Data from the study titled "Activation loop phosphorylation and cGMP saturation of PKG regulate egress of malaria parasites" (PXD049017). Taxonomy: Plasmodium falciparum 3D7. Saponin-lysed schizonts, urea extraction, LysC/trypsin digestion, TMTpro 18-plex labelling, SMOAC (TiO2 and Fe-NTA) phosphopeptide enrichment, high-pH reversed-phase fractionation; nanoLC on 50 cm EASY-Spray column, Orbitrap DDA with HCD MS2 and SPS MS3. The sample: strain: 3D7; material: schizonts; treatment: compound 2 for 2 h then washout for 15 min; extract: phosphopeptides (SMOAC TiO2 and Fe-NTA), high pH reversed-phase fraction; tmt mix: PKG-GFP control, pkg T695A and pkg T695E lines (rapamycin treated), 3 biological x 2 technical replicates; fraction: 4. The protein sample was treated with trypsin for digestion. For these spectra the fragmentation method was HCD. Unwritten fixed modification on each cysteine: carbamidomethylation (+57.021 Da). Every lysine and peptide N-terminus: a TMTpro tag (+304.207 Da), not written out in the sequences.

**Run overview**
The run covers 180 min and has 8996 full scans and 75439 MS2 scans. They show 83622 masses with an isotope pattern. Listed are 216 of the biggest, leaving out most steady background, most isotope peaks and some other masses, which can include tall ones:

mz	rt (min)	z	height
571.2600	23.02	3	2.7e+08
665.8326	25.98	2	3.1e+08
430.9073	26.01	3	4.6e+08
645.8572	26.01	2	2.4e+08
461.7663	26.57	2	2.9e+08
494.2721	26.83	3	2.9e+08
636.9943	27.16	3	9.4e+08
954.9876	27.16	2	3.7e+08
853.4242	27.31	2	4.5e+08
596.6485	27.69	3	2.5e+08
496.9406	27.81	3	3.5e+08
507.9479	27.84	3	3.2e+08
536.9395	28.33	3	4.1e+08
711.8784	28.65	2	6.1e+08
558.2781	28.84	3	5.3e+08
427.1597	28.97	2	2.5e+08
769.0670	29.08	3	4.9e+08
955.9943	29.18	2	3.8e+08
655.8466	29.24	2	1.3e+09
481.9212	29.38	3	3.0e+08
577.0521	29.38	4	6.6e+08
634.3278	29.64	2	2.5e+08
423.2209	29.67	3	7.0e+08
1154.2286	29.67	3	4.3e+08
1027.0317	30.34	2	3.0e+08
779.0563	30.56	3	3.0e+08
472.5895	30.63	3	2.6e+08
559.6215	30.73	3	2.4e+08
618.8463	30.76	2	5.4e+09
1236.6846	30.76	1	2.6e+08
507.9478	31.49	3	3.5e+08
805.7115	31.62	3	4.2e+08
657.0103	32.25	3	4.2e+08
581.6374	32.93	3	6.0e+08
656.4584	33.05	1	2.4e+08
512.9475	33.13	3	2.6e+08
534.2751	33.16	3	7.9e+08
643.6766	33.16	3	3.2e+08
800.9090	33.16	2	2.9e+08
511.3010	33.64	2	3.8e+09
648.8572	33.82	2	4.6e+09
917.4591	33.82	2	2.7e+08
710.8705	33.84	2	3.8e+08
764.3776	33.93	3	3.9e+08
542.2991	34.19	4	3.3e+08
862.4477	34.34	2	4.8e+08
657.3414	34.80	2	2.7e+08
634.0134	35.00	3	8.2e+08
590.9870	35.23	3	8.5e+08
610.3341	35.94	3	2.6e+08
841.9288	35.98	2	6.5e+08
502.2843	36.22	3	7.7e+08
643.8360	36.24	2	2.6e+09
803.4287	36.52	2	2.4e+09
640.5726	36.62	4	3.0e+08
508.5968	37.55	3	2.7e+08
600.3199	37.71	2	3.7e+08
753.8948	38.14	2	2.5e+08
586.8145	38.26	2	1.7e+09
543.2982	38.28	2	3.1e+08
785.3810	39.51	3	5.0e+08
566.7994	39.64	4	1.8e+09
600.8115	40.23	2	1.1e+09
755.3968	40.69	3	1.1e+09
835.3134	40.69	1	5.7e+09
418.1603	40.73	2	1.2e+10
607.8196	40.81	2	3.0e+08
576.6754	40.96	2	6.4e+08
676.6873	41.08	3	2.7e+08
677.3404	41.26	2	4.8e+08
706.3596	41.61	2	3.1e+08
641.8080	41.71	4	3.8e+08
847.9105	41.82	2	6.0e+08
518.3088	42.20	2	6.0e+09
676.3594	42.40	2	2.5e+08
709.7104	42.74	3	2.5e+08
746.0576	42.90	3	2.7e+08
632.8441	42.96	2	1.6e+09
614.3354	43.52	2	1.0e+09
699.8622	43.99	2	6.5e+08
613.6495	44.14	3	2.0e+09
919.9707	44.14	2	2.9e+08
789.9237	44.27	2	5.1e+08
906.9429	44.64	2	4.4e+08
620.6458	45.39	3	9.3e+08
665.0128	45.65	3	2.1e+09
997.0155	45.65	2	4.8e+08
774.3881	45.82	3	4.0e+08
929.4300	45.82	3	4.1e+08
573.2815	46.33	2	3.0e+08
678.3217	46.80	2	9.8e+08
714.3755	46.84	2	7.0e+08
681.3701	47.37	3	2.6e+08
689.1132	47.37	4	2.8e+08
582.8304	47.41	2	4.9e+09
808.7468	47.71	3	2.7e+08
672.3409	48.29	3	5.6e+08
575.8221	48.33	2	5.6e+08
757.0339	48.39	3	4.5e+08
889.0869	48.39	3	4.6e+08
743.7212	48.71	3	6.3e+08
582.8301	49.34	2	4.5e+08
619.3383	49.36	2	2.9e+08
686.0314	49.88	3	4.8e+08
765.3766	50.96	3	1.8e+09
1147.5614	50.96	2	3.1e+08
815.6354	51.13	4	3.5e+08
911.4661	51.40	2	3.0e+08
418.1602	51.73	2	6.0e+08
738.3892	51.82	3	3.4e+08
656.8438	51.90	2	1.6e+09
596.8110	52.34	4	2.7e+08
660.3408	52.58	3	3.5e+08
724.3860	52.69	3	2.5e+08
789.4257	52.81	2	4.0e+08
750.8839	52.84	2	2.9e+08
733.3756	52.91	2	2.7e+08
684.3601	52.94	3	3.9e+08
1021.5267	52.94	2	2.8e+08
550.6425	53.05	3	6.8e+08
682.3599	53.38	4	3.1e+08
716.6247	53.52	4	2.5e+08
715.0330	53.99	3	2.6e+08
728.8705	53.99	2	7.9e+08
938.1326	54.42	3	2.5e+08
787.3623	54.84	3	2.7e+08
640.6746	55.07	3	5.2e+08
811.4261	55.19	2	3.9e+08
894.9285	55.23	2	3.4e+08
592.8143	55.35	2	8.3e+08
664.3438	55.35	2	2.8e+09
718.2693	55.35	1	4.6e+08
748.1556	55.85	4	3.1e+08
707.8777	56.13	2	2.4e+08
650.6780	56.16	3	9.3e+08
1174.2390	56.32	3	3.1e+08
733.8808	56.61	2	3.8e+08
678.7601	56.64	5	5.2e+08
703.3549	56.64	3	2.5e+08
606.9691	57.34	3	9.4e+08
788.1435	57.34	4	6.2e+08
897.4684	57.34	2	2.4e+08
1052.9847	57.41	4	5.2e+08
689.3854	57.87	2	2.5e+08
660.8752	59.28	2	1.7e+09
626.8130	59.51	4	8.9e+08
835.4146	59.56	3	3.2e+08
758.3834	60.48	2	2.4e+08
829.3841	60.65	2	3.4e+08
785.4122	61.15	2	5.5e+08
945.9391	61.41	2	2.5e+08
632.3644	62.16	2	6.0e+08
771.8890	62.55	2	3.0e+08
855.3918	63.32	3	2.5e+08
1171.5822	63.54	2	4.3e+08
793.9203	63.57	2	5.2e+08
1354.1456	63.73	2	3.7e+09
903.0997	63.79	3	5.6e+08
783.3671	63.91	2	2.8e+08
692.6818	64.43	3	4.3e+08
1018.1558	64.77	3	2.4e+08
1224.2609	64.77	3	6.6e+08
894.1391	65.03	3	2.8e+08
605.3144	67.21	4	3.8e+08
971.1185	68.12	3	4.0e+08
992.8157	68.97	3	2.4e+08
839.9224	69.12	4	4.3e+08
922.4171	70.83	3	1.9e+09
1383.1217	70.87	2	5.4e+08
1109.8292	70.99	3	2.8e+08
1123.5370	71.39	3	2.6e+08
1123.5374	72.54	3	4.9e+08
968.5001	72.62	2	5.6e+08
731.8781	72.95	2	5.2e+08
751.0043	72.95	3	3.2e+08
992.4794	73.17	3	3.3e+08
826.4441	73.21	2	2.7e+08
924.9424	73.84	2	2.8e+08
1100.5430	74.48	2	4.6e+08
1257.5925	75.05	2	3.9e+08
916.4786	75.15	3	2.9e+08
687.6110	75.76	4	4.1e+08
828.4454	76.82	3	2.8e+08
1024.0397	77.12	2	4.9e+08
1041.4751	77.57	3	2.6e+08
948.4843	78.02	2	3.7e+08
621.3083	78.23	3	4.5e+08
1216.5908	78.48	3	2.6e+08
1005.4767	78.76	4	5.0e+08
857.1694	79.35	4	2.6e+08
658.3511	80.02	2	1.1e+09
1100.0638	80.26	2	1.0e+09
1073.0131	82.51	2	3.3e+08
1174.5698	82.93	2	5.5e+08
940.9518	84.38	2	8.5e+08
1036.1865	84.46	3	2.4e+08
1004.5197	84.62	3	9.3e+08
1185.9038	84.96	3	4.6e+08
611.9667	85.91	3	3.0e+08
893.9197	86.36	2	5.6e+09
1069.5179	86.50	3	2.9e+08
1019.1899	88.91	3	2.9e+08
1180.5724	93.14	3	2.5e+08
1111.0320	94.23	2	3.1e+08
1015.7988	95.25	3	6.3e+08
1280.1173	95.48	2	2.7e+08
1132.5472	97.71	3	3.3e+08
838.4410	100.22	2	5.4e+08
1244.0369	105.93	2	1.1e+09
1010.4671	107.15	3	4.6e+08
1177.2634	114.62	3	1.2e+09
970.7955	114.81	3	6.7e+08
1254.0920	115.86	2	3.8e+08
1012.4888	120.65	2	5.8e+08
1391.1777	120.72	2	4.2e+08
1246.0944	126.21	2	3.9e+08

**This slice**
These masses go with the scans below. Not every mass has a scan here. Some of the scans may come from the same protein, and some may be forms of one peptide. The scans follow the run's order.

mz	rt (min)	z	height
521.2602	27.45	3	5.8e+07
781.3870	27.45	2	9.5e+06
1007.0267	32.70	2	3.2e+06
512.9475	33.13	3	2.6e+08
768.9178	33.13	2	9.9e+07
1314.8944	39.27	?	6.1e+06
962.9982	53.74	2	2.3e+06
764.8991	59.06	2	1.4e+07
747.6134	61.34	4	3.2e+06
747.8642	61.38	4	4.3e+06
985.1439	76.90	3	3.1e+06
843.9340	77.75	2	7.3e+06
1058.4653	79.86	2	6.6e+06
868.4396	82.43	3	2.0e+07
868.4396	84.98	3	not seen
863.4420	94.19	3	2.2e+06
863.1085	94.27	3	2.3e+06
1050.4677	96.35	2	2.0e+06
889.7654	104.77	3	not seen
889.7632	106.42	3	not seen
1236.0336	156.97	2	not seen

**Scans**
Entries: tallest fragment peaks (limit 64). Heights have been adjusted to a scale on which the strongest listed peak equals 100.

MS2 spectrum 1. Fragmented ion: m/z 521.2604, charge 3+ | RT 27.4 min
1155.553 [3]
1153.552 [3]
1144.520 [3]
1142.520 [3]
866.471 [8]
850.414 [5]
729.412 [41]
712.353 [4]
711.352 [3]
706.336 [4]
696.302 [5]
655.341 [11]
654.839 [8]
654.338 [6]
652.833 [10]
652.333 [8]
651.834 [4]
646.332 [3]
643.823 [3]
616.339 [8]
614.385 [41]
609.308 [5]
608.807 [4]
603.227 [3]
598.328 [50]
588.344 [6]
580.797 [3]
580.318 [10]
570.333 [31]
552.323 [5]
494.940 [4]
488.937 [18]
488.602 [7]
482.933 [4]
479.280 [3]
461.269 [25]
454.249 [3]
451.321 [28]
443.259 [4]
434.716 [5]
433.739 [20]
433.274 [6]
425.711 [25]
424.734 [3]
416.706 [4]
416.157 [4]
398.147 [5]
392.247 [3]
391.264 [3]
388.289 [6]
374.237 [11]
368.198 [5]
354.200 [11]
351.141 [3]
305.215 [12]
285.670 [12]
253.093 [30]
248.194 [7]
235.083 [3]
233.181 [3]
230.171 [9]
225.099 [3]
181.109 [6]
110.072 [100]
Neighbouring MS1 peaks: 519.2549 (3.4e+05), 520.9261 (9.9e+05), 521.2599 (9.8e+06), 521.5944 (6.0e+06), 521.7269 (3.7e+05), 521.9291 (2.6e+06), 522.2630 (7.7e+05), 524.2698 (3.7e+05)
Annotated peaks: 110.07 imm. H, 225.10 int(HD-CO), 253.09 int(HD), 305.22 intact tag, 368.20 b4-H3PO4²⁺, 392.25 b1, 416.16 int(HDY), 424.73 y4-H2O²⁺, 425.71 b5-H3PO4²⁺, 433.74 y4²⁺, 451.32 y1, 461.27 b2-H3PO4, 488.60 p-H3PO4³⁺, 598.33 b3-H3PO4, 614.39 y2, 696.30 b3, 729.41 y3, 850.41 b5-H3PO4, 866.47 y4
Putative peptide: SS(+79.97)HHDYK 0.90 or S(+79.97)SHHDYK 0.10

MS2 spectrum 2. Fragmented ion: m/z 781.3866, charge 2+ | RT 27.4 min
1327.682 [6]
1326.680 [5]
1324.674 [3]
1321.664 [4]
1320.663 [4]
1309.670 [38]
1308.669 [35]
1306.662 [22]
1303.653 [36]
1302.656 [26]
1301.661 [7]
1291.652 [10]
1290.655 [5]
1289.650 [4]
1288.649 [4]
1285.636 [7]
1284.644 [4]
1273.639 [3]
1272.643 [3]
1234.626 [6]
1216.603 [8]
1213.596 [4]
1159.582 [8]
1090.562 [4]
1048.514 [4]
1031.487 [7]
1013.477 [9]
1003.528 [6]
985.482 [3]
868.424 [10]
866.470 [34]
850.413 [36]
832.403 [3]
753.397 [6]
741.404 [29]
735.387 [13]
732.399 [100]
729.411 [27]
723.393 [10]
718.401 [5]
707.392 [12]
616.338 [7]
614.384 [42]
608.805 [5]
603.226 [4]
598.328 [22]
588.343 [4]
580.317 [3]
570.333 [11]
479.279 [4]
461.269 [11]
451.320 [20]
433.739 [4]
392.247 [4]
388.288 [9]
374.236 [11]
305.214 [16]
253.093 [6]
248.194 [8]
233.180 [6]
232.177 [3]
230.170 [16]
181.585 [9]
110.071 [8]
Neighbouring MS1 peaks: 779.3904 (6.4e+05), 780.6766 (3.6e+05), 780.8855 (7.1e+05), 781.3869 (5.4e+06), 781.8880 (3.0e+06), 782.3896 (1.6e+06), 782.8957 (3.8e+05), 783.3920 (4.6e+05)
Same neutral mass as scan 1, at another charge and at about the same time. Recurring here: that scan's b1, y1, y2, y3, y4 and y4²⁺.
Annotated peaks: 110.07 imm. H, 253.09 int(HD), 305.21 intact tag, 392.25 b1, 433.74 y4²⁺, 451.32 y1, 461.27 b2-H3PO4, 598.33 b3-H3PO4, 614.38 y2, 729.41 y3, 732.40 p-H3PO4²⁺, 735.39 b4-H3PO4, 850.41 b5-H3PO4, 866.47 y4, 1003.53 y5, 1013.48 b6-H3PO4
Putative peptide: SS(+79.97)HHDYK 0.55 or S(+79.97)SHHDYK 0.45

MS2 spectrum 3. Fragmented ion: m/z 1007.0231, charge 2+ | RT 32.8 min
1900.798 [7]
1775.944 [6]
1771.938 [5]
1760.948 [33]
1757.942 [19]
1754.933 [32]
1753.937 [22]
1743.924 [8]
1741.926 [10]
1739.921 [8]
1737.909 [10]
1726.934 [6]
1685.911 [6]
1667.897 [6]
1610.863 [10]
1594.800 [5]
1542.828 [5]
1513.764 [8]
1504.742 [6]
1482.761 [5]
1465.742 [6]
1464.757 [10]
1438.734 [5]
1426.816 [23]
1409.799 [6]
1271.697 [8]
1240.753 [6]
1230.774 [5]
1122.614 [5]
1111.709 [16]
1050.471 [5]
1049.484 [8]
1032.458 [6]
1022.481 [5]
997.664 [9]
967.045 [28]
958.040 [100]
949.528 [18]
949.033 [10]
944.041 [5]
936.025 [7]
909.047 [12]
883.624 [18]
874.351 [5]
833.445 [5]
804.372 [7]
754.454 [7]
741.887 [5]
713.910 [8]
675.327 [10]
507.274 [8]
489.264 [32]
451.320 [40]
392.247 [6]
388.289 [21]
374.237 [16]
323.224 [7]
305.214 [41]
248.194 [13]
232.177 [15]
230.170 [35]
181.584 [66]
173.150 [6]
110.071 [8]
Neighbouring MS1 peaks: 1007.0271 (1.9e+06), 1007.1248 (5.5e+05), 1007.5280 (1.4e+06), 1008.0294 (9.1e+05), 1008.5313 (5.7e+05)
Annotated peaks: 305.21 intact tag, 451.32 y1, 489.26 b2-H3PO4, 675.33 b4-H3PO4, 713.91 y7²⁺, 804.37 b5-H3PO4, 883.62 y2, 958.04 p-H3PO4²⁺, 997.66 y3, 1032.46 b7-H3PO4, 1111.71 y4, 1240.75 y5, 1409.80 y7-NH3, 1426.82 y7, 1464.76 b8-H3PO4
Putative peptide: S(+79.97)DGEENNKK 0.90

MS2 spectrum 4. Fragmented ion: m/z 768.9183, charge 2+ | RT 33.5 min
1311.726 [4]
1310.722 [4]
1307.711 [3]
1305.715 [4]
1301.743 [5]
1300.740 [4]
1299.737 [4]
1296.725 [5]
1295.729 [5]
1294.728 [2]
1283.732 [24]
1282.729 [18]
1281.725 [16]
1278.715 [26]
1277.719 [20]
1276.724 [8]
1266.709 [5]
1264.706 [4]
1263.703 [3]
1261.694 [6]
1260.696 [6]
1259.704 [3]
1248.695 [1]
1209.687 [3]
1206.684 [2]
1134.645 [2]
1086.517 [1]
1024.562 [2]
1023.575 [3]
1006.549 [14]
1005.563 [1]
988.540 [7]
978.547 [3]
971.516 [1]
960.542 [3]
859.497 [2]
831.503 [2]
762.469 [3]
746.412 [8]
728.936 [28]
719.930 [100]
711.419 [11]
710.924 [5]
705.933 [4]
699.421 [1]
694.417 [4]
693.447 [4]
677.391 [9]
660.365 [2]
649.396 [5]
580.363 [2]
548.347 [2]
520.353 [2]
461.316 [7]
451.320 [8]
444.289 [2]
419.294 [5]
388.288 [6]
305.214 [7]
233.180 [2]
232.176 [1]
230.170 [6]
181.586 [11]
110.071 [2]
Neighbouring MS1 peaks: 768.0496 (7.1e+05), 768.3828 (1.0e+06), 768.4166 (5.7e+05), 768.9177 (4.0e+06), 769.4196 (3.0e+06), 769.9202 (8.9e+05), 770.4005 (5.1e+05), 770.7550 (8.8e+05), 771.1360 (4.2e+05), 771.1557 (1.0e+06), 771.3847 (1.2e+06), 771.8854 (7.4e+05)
Annotated peaks: 305.21 intact tag, 451.32 y1, 461.32 b1, 520.35 a2, 548.35 b2, 580.36 y2, 649.40 a3, 660.37 b3-NH3, 677.39 b3, 693.45 y3, 719.93 p-H3PO4²⁺, 746.41 b4-H3PO4, 762.47 y4-H3PO4, 859.50 b5-H3PO4, 978.55 y6-H3PO4, 988.54 b6-H3PO4, 1086.52 b6
Putative peptide: RSES(+79.97)LEK 0.99

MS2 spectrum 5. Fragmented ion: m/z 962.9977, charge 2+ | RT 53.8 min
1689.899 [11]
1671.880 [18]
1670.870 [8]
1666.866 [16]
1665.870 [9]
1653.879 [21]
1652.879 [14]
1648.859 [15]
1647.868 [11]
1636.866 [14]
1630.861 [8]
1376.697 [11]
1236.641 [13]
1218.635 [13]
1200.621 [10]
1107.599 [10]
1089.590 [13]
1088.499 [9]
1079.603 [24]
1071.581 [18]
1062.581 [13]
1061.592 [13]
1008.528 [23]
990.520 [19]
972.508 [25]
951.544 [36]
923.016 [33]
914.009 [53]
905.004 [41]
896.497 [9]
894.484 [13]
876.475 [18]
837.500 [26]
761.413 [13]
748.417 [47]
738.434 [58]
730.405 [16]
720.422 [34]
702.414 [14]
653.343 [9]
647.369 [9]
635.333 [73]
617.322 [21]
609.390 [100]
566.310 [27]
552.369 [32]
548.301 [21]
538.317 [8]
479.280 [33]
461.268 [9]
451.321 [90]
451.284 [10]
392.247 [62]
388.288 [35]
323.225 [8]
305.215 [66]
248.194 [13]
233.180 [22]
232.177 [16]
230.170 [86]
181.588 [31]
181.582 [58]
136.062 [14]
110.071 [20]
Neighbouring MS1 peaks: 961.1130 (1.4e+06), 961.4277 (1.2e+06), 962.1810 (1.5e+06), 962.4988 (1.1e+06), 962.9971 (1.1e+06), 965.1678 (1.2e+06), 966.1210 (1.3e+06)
Annotated peaks: 305.22 intact tag, 392.25 b1, 451.28 a2, 451.32 y1, 461.27 b2-H2O, 479.28 b2, 538.32 a3, 548.30 b3-H2O, 552.37 y2, 566.31 b3, 609.39 y3, 635.33 b4-H3PO4, 720.42 y4-H2O, 738.43 y4, 748.42 b5-H3PO4, 837.50 y5, 876.48 b6-H3PO4, 914.01 p-H3PO4²⁺, 951.54 y6, 990.52 b7-H3PO4, 1061.59 y7-H2O, 1062.58 y7-NH3, 1079.60 y7, 1088.50 b7, 1089.59 b8-H3PO4, 1218.64 b9-H3PO4, 1376.70 b11-H3PO4
Putative peptide: SSSS(+79.97)IQNVEGTK 0.95

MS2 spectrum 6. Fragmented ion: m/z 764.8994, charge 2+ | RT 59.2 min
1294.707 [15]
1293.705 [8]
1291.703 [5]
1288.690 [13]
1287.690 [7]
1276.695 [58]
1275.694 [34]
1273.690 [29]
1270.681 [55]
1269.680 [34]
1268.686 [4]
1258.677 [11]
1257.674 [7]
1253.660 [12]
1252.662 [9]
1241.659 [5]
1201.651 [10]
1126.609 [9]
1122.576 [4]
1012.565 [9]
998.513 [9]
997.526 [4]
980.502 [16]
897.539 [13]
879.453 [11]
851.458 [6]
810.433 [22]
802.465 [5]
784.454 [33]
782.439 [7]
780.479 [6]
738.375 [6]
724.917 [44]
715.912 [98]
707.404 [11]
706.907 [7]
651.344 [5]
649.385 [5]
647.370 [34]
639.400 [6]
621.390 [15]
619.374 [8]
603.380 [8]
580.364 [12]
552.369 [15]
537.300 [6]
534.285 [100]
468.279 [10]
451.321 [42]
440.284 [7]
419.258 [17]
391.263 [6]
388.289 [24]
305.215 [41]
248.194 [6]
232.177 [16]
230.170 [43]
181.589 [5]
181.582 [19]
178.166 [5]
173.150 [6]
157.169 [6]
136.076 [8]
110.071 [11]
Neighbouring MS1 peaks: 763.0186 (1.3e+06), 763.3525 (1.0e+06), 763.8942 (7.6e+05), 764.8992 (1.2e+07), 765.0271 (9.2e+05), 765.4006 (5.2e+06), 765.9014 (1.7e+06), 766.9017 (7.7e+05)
Annotated peaks: 136.08 imm. Y, 305.22 intact tag, 391.26 a1, 419.26 b1, 451.32 y1, 534.29 b2, 552.37 y2, 619.37 a3, 621.39 y3-H3PO4, 647.37 b3, 715.91 p-H3PO4²⁺, 782.44 a4, 784.45 y4-H3PO4, 810.43 b4, 879.45 b5-H3PO4, 897.54 y5-H3PO4, 980.50 b6-H3PO4, 1012.57 y6-H3PO4
Putative peptide: NDIYS(+79.97)TK 0.80

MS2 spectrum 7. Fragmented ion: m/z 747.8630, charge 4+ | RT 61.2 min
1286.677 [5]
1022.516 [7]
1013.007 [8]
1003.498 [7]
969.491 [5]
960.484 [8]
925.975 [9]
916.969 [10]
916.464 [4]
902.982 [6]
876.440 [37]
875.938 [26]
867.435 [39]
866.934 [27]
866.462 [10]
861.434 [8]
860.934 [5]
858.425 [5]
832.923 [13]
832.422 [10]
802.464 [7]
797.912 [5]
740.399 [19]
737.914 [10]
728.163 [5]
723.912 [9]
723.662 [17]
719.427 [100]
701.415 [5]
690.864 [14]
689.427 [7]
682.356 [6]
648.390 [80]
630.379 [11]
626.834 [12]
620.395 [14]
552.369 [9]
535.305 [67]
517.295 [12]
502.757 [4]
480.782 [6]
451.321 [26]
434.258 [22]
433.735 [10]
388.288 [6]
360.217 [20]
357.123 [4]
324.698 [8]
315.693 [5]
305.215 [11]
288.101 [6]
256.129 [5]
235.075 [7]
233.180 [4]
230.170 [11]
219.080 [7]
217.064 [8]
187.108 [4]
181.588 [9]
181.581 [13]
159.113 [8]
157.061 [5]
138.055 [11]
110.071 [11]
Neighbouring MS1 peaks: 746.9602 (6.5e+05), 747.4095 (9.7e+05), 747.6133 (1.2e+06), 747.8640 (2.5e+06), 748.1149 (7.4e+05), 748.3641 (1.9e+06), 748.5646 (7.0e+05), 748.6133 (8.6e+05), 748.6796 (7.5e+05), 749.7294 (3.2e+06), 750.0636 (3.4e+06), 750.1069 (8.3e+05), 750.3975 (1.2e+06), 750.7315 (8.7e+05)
Annotated peaks: 110.07 imm. H, 159.11 int(SV-CO), 187.11 int(SV), 217.06 int(M(+15.99)S-H2O), 219.08 int(AM(+15.99)), 235.08 int(M(+15.99)S), 305.22 intact tag, 434.26 b1, 451.32 y1, 480.78 y5²⁺, 517.30 b2-H2O, 535.31 b2, 552.37 y2, 620.40 a3, 626.83 y7²⁺, 630.38 b3-H2O, 648.39 b3, 682.36 y8-NH3²⁺, 689.43 y3, 690.86 y8²⁺, 701.42 b4-H2O, 719.43 b4, 740.40 y9²⁺, 797.91 y10²⁺, 802.46 b5-CH4SO, 832.42 y11-H3PO4²⁺, 832.92 y11-H3PO4²⁺ M+1, 866.46 b5, 875.94 y12-H3PO4²⁺, 876.44 y12-H3PO4²⁺ M+1, 1022.52 b7-H2O
Putative peptide: ETIAM(+15.99)SSVSS(+79.97)DVQYERDHTK picked at isotope +1 0.85 or ETIAM(+15.99)SSVS(+79.97)SDVQYERDHTK picked at isotope +1 0.10

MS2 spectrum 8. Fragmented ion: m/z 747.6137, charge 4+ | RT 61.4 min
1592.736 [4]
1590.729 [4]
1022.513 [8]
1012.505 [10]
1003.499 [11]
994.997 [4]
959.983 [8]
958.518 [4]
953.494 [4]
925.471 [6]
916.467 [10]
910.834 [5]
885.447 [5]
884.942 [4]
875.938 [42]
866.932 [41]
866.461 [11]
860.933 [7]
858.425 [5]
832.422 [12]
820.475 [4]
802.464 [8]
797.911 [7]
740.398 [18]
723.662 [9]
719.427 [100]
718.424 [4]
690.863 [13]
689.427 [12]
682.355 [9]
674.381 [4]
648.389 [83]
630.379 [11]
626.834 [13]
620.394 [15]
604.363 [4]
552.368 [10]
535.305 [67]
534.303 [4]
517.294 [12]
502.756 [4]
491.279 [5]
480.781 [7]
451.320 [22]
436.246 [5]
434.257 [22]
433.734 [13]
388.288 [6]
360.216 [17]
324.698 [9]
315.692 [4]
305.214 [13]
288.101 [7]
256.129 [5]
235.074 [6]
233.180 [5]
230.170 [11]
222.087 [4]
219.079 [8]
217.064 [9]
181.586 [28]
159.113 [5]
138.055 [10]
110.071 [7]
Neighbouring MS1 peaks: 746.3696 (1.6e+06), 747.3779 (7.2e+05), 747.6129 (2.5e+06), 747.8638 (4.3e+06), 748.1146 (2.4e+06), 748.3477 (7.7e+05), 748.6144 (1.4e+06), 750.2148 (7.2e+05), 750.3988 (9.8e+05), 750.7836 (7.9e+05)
Annotated peaks: 110.07 imm. H, 217.06 int(M(+15.99)S-H2O), 219.08 int(AM(+15.99)), 235.07 int(M(+15.99)S), 305.21 intact tag, 434.26 b1, 451.32 y1, 480.78 y5²⁺, 517.29 b2-H2O, 535.31 b2, 552.37 y2, 620.39 a3, 626.83 y7²⁺, 630.38 b3-H2O, 648.39 b3, 682.36 y8-NH3²⁺, 689.43 y3, 690.86 y8²⁺, 719.43 b4, 740.40 y9²⁺, 797.91 y10²⁺, 802.46 b5-CH4SO, 832.42 y11-H3PO4²⁺, 866.46 b5, 875.94 y12-H3PO4²⁺, 925.47 y13-H3PO4²⁺, 953.49 b6, 1012.51 y15-H3PO4²⁺, 1022.51 b7-H2O
Putative peptide: ETIAM(+15.99)SSVSS(+79.97)DVQYERDHTK 0.90 or ETIAM(+15.99)SSVS(+79.97)SDVQYERDHTK 0.05

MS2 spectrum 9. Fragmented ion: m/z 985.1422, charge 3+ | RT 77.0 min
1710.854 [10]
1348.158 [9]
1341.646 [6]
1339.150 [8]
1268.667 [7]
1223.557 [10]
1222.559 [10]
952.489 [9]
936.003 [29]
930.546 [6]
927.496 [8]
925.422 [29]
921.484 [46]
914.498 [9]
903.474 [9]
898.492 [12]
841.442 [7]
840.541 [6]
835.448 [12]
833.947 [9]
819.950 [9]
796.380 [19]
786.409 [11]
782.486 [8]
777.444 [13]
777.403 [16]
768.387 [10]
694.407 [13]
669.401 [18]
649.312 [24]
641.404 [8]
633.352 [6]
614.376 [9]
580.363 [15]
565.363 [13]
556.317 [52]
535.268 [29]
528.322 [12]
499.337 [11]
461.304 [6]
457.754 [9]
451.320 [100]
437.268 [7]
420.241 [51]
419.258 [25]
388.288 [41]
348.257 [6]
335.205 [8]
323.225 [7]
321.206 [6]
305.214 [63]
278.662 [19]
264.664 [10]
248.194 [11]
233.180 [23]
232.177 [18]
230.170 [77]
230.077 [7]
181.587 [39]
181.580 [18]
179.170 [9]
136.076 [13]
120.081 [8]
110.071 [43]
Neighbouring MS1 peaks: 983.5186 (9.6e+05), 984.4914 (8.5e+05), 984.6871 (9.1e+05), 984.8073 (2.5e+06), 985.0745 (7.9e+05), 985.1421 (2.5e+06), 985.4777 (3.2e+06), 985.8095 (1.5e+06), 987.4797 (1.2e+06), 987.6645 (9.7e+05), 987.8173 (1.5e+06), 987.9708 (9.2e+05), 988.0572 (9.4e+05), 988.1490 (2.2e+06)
Annotated peaks: 120.08 imm. F, 136.08 imm. Y, 305.21 intact tag, 420.24 b1, 451.32 y1, 499.34 y3²⁺, 535.27 b2, 649.31 b3, 768.39 a4, 796.38 b4, 925.42 b5, 1222.56 b8-H3PO4, 1223.56 b8-H3PO4 M+1
Putative peptide: DDNFELS(+79.97)DENYNDNKK picked at isotope +1 0.90

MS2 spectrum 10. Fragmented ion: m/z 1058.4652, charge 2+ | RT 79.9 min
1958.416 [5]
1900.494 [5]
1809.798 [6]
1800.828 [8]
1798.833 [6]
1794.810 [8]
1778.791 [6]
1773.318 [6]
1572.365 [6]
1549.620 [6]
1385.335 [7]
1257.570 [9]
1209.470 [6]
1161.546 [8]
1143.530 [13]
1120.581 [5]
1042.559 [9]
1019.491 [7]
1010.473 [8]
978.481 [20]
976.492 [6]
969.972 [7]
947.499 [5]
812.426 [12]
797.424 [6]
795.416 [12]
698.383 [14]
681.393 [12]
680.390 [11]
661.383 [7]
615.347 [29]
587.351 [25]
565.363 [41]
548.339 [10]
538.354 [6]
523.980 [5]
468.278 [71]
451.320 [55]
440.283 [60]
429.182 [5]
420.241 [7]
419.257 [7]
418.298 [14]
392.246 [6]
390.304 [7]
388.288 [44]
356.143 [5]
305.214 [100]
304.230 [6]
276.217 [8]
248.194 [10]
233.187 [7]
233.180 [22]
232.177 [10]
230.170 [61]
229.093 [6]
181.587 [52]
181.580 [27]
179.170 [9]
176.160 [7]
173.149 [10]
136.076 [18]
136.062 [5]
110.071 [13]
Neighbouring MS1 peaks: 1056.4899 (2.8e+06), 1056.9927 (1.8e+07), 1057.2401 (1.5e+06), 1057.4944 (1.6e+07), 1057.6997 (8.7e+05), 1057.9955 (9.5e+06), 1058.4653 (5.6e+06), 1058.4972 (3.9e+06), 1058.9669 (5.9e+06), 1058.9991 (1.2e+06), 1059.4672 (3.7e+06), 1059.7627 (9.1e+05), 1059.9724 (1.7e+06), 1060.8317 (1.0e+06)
Annotated peaks: 136.08 imm. Y, 305.21 intact tag, 440.28 a1, 451.32 y1, 468.28 b1, 548.34 y2-NH3, 565.36 y2, 587.35 a2, 615.35 b2, 680.39 y3, 698.38 b3-CH4SO, 795.42 y4, 812.43 b4-CH4SO
Putative peptide: YFM(+15.99)NYS(+79.97)DDDNK 0.65 or YFM(+15.99)NY(+79.97)SDDDNK 0.35

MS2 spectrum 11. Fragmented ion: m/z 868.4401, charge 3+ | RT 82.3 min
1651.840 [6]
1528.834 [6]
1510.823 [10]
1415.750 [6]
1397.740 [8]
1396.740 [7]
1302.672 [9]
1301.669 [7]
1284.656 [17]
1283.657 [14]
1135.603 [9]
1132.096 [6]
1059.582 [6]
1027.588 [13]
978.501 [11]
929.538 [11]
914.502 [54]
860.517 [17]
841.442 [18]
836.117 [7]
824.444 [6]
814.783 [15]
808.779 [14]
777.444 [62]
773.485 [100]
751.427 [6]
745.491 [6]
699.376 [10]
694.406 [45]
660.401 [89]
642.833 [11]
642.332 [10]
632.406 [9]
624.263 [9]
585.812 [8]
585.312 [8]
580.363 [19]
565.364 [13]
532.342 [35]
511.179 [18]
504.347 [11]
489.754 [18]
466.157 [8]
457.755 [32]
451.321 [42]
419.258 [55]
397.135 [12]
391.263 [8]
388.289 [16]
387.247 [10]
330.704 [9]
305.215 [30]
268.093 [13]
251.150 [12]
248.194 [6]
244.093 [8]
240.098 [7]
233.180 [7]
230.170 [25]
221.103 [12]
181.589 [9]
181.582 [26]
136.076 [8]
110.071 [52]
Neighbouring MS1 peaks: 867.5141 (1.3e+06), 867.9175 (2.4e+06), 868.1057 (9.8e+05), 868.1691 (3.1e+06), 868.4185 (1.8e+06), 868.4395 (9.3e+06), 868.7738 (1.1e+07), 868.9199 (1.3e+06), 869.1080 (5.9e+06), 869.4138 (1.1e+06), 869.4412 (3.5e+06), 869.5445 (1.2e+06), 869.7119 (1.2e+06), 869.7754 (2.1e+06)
Annotated peaks: 110.07 imm. H, 244.09 int(EN), 251.15 int(IH), 305.22 intact tag, 391.26 a1, 419.26 b1, 451.32 y1, 457.76 y5-CH4SO²⁺, 489.75 y5²⁺, 504.35 a2, 532.34 b2, 580.36 y2, 632.41 a3, 660.40 b3, 694.41 y3, 745.49 a4, 773.49 b4, 777.44 y4-CH4SO, 841.44 y4, 860.52 b5, 914.50 y5-CH4SO, 929.54 b6-H3PO4, 978.50 y5, 1027.59 y6-CH4SO, 1301.67 b9-H3PO4, 1302.67 b9-H3PO4 M+1
Putative peptide: NLQLSS(+79.97)EENIIHM(+15.99)NEK 0.98

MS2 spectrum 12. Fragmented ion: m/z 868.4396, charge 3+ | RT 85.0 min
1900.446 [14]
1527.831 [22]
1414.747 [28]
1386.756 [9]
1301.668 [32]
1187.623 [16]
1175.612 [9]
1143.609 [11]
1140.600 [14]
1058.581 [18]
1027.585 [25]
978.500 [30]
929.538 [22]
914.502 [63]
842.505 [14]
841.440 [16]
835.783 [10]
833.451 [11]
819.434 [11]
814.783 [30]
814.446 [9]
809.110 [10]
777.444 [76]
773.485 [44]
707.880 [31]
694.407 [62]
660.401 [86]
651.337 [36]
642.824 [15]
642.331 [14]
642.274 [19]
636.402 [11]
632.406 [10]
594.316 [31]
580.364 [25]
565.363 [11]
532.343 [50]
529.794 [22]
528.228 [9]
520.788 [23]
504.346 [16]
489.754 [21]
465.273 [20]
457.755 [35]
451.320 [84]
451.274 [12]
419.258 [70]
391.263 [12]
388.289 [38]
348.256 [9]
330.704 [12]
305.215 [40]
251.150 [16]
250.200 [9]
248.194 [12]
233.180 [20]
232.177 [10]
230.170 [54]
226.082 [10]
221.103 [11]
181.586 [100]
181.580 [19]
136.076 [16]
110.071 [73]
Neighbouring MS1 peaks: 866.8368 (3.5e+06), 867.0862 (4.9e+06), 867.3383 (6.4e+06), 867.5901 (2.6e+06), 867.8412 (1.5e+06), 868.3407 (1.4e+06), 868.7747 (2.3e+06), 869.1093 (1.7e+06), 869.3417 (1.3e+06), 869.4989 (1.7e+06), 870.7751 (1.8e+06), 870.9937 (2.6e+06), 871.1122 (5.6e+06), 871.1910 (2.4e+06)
The same precursor as scan 11, but 3 min later. A modification may sit on another residue here, which would move the fragments between the two sites. The peaks in common include scan 11's b3, b4, y1, y2, y3, y4, y5 and y5²⁺.
Annotated peaks: 110.07 imm. H, 251.15 int(IH), 305.22 intact tag, 391.26 a1, 419.26 b1, 451.32 y1, 457.76 y5-CH4SO²⁺, 489.75 y5²⁺, 504.35 a2, 532.34 b2, 580.36 y2, 632.41 a3, 660.40 b3, 694.41 y3, 773.49 b4, 777.44 y4-CH4SO, 835.78 p-H3PO4³⁺, 841.44 y4, 842.51 b5-H3PO4, 914.50 y5-CH4SO, 929.54 b6-H3PO4, 978.50 y5, 1027.59 y6-CH4SO, 1058.58 b7-H3PO4, 1187.62 b8-H3PO4, 1301.67 b9-H3PO4, 1414.75 b10-H3PO4, 1527.83 b11-H3PO4
Putative peptide: NLQLS(+79.97)SEENIIHM(+15.99)NEK 0.55 or NLQLSS(+79.97)EENIIHM(+15.99)NEK 0.40

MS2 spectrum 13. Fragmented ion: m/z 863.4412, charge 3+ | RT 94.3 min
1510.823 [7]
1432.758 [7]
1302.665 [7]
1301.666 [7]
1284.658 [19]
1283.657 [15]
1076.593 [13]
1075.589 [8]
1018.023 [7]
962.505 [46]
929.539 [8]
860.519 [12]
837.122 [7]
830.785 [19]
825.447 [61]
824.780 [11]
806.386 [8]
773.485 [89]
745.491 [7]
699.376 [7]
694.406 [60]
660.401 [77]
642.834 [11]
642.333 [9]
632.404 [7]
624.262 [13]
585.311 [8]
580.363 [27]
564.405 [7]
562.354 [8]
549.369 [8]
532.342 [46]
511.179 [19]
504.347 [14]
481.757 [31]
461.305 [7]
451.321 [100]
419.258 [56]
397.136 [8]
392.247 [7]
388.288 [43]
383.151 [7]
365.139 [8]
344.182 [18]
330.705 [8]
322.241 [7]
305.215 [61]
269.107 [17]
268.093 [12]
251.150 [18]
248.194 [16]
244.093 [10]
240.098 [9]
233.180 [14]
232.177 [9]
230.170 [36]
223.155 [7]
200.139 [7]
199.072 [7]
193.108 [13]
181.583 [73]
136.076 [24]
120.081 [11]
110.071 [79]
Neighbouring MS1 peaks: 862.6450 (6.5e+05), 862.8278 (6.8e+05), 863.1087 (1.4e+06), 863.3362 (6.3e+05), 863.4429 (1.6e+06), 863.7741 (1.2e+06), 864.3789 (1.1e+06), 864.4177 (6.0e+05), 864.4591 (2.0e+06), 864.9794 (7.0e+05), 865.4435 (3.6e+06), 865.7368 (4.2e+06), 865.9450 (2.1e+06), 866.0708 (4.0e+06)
Annotated peaks: 110.07 imm. H, 223.16 int(IH-CO), 244.09 int(EN), 251.15 int(IH), 269.11 int(HM), 305.22 intact tag, 383.15 int(HMN), 419.26 b1, 451.32 y1, 481.76 y5²⁺, 504.35 a2, 532.34 b2, 562.35 y2-H2O, 580.36 y2, 632.40 a3, 660.40 b3, 694.41 y3, 745.49 a4, 773.49 b4, 825.45 y4, 860.52 b5, 929.54 b6-H3PO4, 962.51 y5, 1075.59 y6, 1076.59 y6 M+1, 1301.67 b9-H3PO4, 1302.67 b9-H3PO4 M+1
Putative peptide: NLQLSS(+79.97)EENIIHMNEK picked at isotope +1 0.90 or NLQLS(+79.97)SEENIIHMNEK picked at isotope +1 0.05

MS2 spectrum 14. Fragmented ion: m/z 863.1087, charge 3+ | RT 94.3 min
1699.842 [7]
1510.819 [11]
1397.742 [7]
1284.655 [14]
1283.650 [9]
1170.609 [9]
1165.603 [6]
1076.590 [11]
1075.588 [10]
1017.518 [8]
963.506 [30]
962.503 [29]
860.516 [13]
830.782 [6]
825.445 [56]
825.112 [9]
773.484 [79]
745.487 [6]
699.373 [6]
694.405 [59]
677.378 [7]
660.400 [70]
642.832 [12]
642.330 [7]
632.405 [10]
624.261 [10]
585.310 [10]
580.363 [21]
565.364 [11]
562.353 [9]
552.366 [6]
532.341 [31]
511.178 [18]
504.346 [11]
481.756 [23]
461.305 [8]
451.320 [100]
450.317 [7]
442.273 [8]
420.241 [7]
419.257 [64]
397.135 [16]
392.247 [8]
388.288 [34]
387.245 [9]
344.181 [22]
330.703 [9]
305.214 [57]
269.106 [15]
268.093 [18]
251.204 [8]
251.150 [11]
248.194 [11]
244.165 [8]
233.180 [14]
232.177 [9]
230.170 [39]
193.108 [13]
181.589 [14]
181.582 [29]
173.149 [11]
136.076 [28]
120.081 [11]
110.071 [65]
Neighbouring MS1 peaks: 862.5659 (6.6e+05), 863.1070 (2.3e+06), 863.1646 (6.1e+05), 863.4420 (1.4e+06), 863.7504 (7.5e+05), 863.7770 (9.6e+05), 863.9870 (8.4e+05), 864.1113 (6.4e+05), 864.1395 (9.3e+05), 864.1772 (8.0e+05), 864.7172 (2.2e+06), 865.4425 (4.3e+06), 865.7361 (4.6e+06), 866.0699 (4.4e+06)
Relative to scan 11, the neutral mass is about 15.99 Da lighter. The peaks in common include scan 11's b1, b2, b3, b4, b5, y1, y2 and y3. Moved by the same mass, divided by the ion's charge: that scan's y4 to 825.45, y5 to 962.50, y5²⁺ to 481.76.
Annotated peaks: 110.07 imm. H, 251.15 int(IH), 269.11 int(HM), 305.21 intact tag, 419.26 b1, 451.32 y1, 481.76 y5²⁺, 504.35 a2, 532.34 b2, 562.35 y2-H2O, 580.36 y2, 632.41 a3, 660.40 b3, 677.38 y3-NH3, 694.41 y3, 745.49 a4, 773.48 b4, 825.45 y4, 860.52 b5, 962.50 y5, 963.51 y5 M+1, 1075.59 y6, 1076.59 y6 M+1
Putative peptide: NLQLSS(+79.97)EENIIHMNEK 0.98

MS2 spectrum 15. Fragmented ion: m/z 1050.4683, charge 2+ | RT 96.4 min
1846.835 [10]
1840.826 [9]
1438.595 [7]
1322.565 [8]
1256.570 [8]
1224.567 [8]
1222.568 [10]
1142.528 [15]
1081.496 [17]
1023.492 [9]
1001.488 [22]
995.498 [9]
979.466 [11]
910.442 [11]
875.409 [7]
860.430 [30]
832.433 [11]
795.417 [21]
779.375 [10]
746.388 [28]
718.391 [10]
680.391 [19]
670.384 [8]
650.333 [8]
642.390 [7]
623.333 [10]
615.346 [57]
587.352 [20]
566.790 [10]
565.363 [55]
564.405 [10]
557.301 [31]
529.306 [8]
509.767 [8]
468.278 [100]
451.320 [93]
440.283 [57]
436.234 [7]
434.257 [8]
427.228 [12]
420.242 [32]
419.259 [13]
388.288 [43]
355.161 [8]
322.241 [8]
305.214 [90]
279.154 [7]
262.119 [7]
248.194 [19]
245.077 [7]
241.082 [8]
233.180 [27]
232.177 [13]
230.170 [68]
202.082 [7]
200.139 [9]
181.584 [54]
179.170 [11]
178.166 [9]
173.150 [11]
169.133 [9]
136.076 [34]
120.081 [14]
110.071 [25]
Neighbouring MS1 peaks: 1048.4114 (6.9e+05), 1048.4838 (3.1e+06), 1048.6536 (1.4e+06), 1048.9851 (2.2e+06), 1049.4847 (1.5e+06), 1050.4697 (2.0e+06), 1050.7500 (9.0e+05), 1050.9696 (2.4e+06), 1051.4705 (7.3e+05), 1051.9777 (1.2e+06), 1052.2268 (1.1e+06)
Annotated peaks: 120.08 imm. F, 136.08 imm. Y, 305.21 intact tag, 440.28 a1, 451.32 y1, 468.28 b1, 565.36 y2, 587.35 a2, 615.35 b2, 680.39 y3, 718.39 a3, 746.39 b3, 795.42 y4, 832.43 a4, 860.43 b4, 910.44 y5, 979.47 y6-H3PO4, 995.50 a5, 1001.49 p-H3PO4²⁺, 1023.49 b5, 1142.53 y7-H3PO4, 1256.57 y8-H3PO4, 1322.57 b8-H3PO4
Putative peptide: YFMNYS(+79.97)DDDNK 0.99

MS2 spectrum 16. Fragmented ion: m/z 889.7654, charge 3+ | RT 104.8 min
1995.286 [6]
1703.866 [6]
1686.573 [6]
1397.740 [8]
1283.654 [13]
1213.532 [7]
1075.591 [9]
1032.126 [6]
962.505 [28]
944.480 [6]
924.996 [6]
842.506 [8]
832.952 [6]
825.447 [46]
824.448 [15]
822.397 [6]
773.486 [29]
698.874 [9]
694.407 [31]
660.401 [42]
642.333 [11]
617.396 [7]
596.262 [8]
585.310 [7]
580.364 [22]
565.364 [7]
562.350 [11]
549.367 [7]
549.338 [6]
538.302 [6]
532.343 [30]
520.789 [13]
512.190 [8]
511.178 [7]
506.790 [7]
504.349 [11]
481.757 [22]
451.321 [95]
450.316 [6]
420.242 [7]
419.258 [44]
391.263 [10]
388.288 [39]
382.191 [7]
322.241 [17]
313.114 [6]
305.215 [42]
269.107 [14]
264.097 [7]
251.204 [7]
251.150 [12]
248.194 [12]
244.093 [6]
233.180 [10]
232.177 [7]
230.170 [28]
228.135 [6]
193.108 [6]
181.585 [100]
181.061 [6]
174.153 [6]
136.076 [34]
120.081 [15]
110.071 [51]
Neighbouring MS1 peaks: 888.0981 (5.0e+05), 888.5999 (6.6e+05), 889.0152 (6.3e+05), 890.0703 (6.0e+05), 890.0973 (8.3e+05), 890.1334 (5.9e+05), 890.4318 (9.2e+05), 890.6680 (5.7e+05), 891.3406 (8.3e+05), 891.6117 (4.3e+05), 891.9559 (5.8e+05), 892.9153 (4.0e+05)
Relative to scan 14, the neutral mass is about 79.97 Da heavier. Shared peaks include scan 14's b4, y1, y2, y3, y4, y5, y5²⁺ and y6.
Annotated peaks: 110.07 imm. H, 228.14 int(NI), 244.09 int(EN), 251.15 int(IH), 269.11 int(HM), 305.22 intact tag, 382.19 int(IHM), 391.26 a1, 419.26 b1, 451.32 y1, 481.76 y5²⁺, 504.35 a2, 512.19 int(HMNE), 532.34 b2, 538.30 y6²⁺, 562.35 y2-H2O, 580.36 y2, 660.40 b3, 694.41 y3, 773.49 b4, 825.45 y4, 842.51 b5-H3PO4, 962.51 y5, 1075.59 y6
Putative peptide: NLQLS(+79.97)S(+79.97)EENIIHMNEK 0.99

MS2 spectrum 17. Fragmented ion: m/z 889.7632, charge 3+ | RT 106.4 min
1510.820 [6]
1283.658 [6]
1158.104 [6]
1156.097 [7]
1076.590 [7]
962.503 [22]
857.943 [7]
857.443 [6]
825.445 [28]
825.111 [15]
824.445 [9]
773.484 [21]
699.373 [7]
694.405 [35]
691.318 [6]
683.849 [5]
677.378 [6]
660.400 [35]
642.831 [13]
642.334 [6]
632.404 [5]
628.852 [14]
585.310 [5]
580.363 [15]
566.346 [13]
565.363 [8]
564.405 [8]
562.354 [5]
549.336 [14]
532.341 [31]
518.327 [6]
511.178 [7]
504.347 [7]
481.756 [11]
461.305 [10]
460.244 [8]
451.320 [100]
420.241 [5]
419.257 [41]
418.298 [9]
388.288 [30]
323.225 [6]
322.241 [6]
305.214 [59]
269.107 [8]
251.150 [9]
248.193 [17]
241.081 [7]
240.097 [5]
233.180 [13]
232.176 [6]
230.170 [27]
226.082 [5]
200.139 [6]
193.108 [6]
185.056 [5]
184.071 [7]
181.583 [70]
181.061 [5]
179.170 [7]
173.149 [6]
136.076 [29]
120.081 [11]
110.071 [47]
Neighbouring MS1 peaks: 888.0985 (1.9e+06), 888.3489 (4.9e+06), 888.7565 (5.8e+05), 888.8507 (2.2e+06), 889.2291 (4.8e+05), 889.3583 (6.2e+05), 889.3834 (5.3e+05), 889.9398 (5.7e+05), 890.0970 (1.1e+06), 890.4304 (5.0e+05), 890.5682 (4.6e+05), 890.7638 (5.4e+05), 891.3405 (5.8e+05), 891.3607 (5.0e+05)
Same precursor as scan 16, but 2 min later. The peaks in common include that scan's b3, b4, y1, y2, y3, y4, y5 and y5²⁺.
Annotated peaks: 110.07 imm. H, 251.15 int(IH), 269.11 int(HM), 305.21 intact tag, 419.26 b1, 451.32 y1, 481.76 y5²⁺, 504.35 a2, 532.34 b2, 562.35 y2-H2O, 580.36 y2, 632.40 a3, 660.40 b3, 677.38 y3-NH3, 694.41 y3, 773.48 b4, 825.45 y4, 962.50 y5
Putative peptide: NLQLS(+79.97)S(+79.97)EENIIHMNEK 0.99

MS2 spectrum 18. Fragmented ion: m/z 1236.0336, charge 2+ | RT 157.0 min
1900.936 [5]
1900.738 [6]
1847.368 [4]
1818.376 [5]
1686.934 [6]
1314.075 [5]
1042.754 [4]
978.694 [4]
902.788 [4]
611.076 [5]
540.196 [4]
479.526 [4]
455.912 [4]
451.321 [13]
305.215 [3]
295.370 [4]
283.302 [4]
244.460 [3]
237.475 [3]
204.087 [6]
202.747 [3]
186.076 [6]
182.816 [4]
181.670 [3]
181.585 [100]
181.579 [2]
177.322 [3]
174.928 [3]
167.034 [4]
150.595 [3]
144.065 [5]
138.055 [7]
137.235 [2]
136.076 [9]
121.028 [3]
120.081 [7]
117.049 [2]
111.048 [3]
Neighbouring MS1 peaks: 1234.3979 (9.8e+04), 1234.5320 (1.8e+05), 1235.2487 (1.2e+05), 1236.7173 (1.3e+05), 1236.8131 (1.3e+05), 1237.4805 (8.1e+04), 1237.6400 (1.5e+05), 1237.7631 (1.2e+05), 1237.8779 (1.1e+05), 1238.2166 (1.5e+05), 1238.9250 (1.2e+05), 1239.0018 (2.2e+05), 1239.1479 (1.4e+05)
Annotated peaks: no ion series assigned
Putative peptide: no confident match

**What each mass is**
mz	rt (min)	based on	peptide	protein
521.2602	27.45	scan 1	SS(+79.97)HHDYK (site uncertain)	Uncharacterized protein (A0A5K1K8X4)
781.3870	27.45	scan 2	SS(+79.97)HHDYK (site uncertain)	Uncharacterized protein (A0A5K1K8X4)
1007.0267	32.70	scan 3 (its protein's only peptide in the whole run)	S(+79.97)DGEENNKK	WD repeat-containing protein, putative (Q8II99) (rests on one peptide)
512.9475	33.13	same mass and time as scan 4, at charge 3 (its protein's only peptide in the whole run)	RSES(+79.97)LEK	MtN3-like protein (O96245) (rests on one peptide)
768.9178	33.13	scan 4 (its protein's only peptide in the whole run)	RSES(+79.97)LEK	MtN3-like protein (O96245) (rests on one peptide)
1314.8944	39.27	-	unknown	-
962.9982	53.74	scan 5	SSSS(+79.97)IQNVEGTK	Uncharacterized protein (Q8I4R8)
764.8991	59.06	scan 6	NDIYS(+79.97)TK (uncertain)	Uncharacterized protein (Q8I4R8), if the peptide is right
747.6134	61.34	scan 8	ETIAM(+15.99)SSVSS(+79.97)DVQYERDHTK (site uncertain)	Uncharacterized protein (A0A5K1K8X4)
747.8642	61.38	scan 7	ETIAM(+15.99)SSVSS(+79.97)DVQYERDHTK picked at isotope +1 (site uncertain)	Uncharacterized protein (A0A5K1K8X4)
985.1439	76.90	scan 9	DDNFELS(+79.97)DENYNDNKK picked at isotope +1	-
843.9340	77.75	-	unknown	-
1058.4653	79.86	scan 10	YFM(+15.99)NYS(+79.97)DDDNK (site uncertain)	Uncharacterized protein (Q8I4R8)
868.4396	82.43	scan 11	NLQLSS(+79.97)EENIIHM(+15.99)NEK	Uncharacterized protein (A0A5K1K8X4)
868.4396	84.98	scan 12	NLQLS(+79.97)SEENIIHM(+15.99)NEK (site uncertain)	Uncharacterized protein (A0A5K1K8X4)
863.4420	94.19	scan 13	NLQLSS(+79.97)EENIIHMNEK picked at isotope +1 (site uncertain)	Uncharacterized protein (A0A5K1K8X4)
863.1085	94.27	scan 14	NLQLSS(+79.97)EENIIHMNEK	Uncharacterized protein (A0A5K1K8X4)
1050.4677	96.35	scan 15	YFMNYS(+79.97)DDDNK	Uncharacterized protein (Q8I4R8)
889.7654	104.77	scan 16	NLQLS(+79.97)S(+79.97)EENIIHMNEK	Uncharacterized protein (A0A5K1K8X4)
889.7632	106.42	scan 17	NLQLS(+79.97)S(+79.97)EENIIHMNEK	Uncharacterized protein (A0A5K1K8X4)
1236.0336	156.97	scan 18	unknown	-

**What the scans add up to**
- Scans 1, 2, 7, 8, 11, 12, 13, 14, 16 and 17: 3 peptides of Uncharacterized protein (PF3D7_1344700, A0A5K1K8X4). These scans cover residues 590-609, 856-871 and 1195-1201 of its 1244 residues.
- Scans 5, 10 and 15: 2 peptides of Uncharacterized protein (PF3D7_1251600, Q8I4R8). These scans cover residues 199-210 and 511-521 of its 712 residues. Scan 6 may belong here too.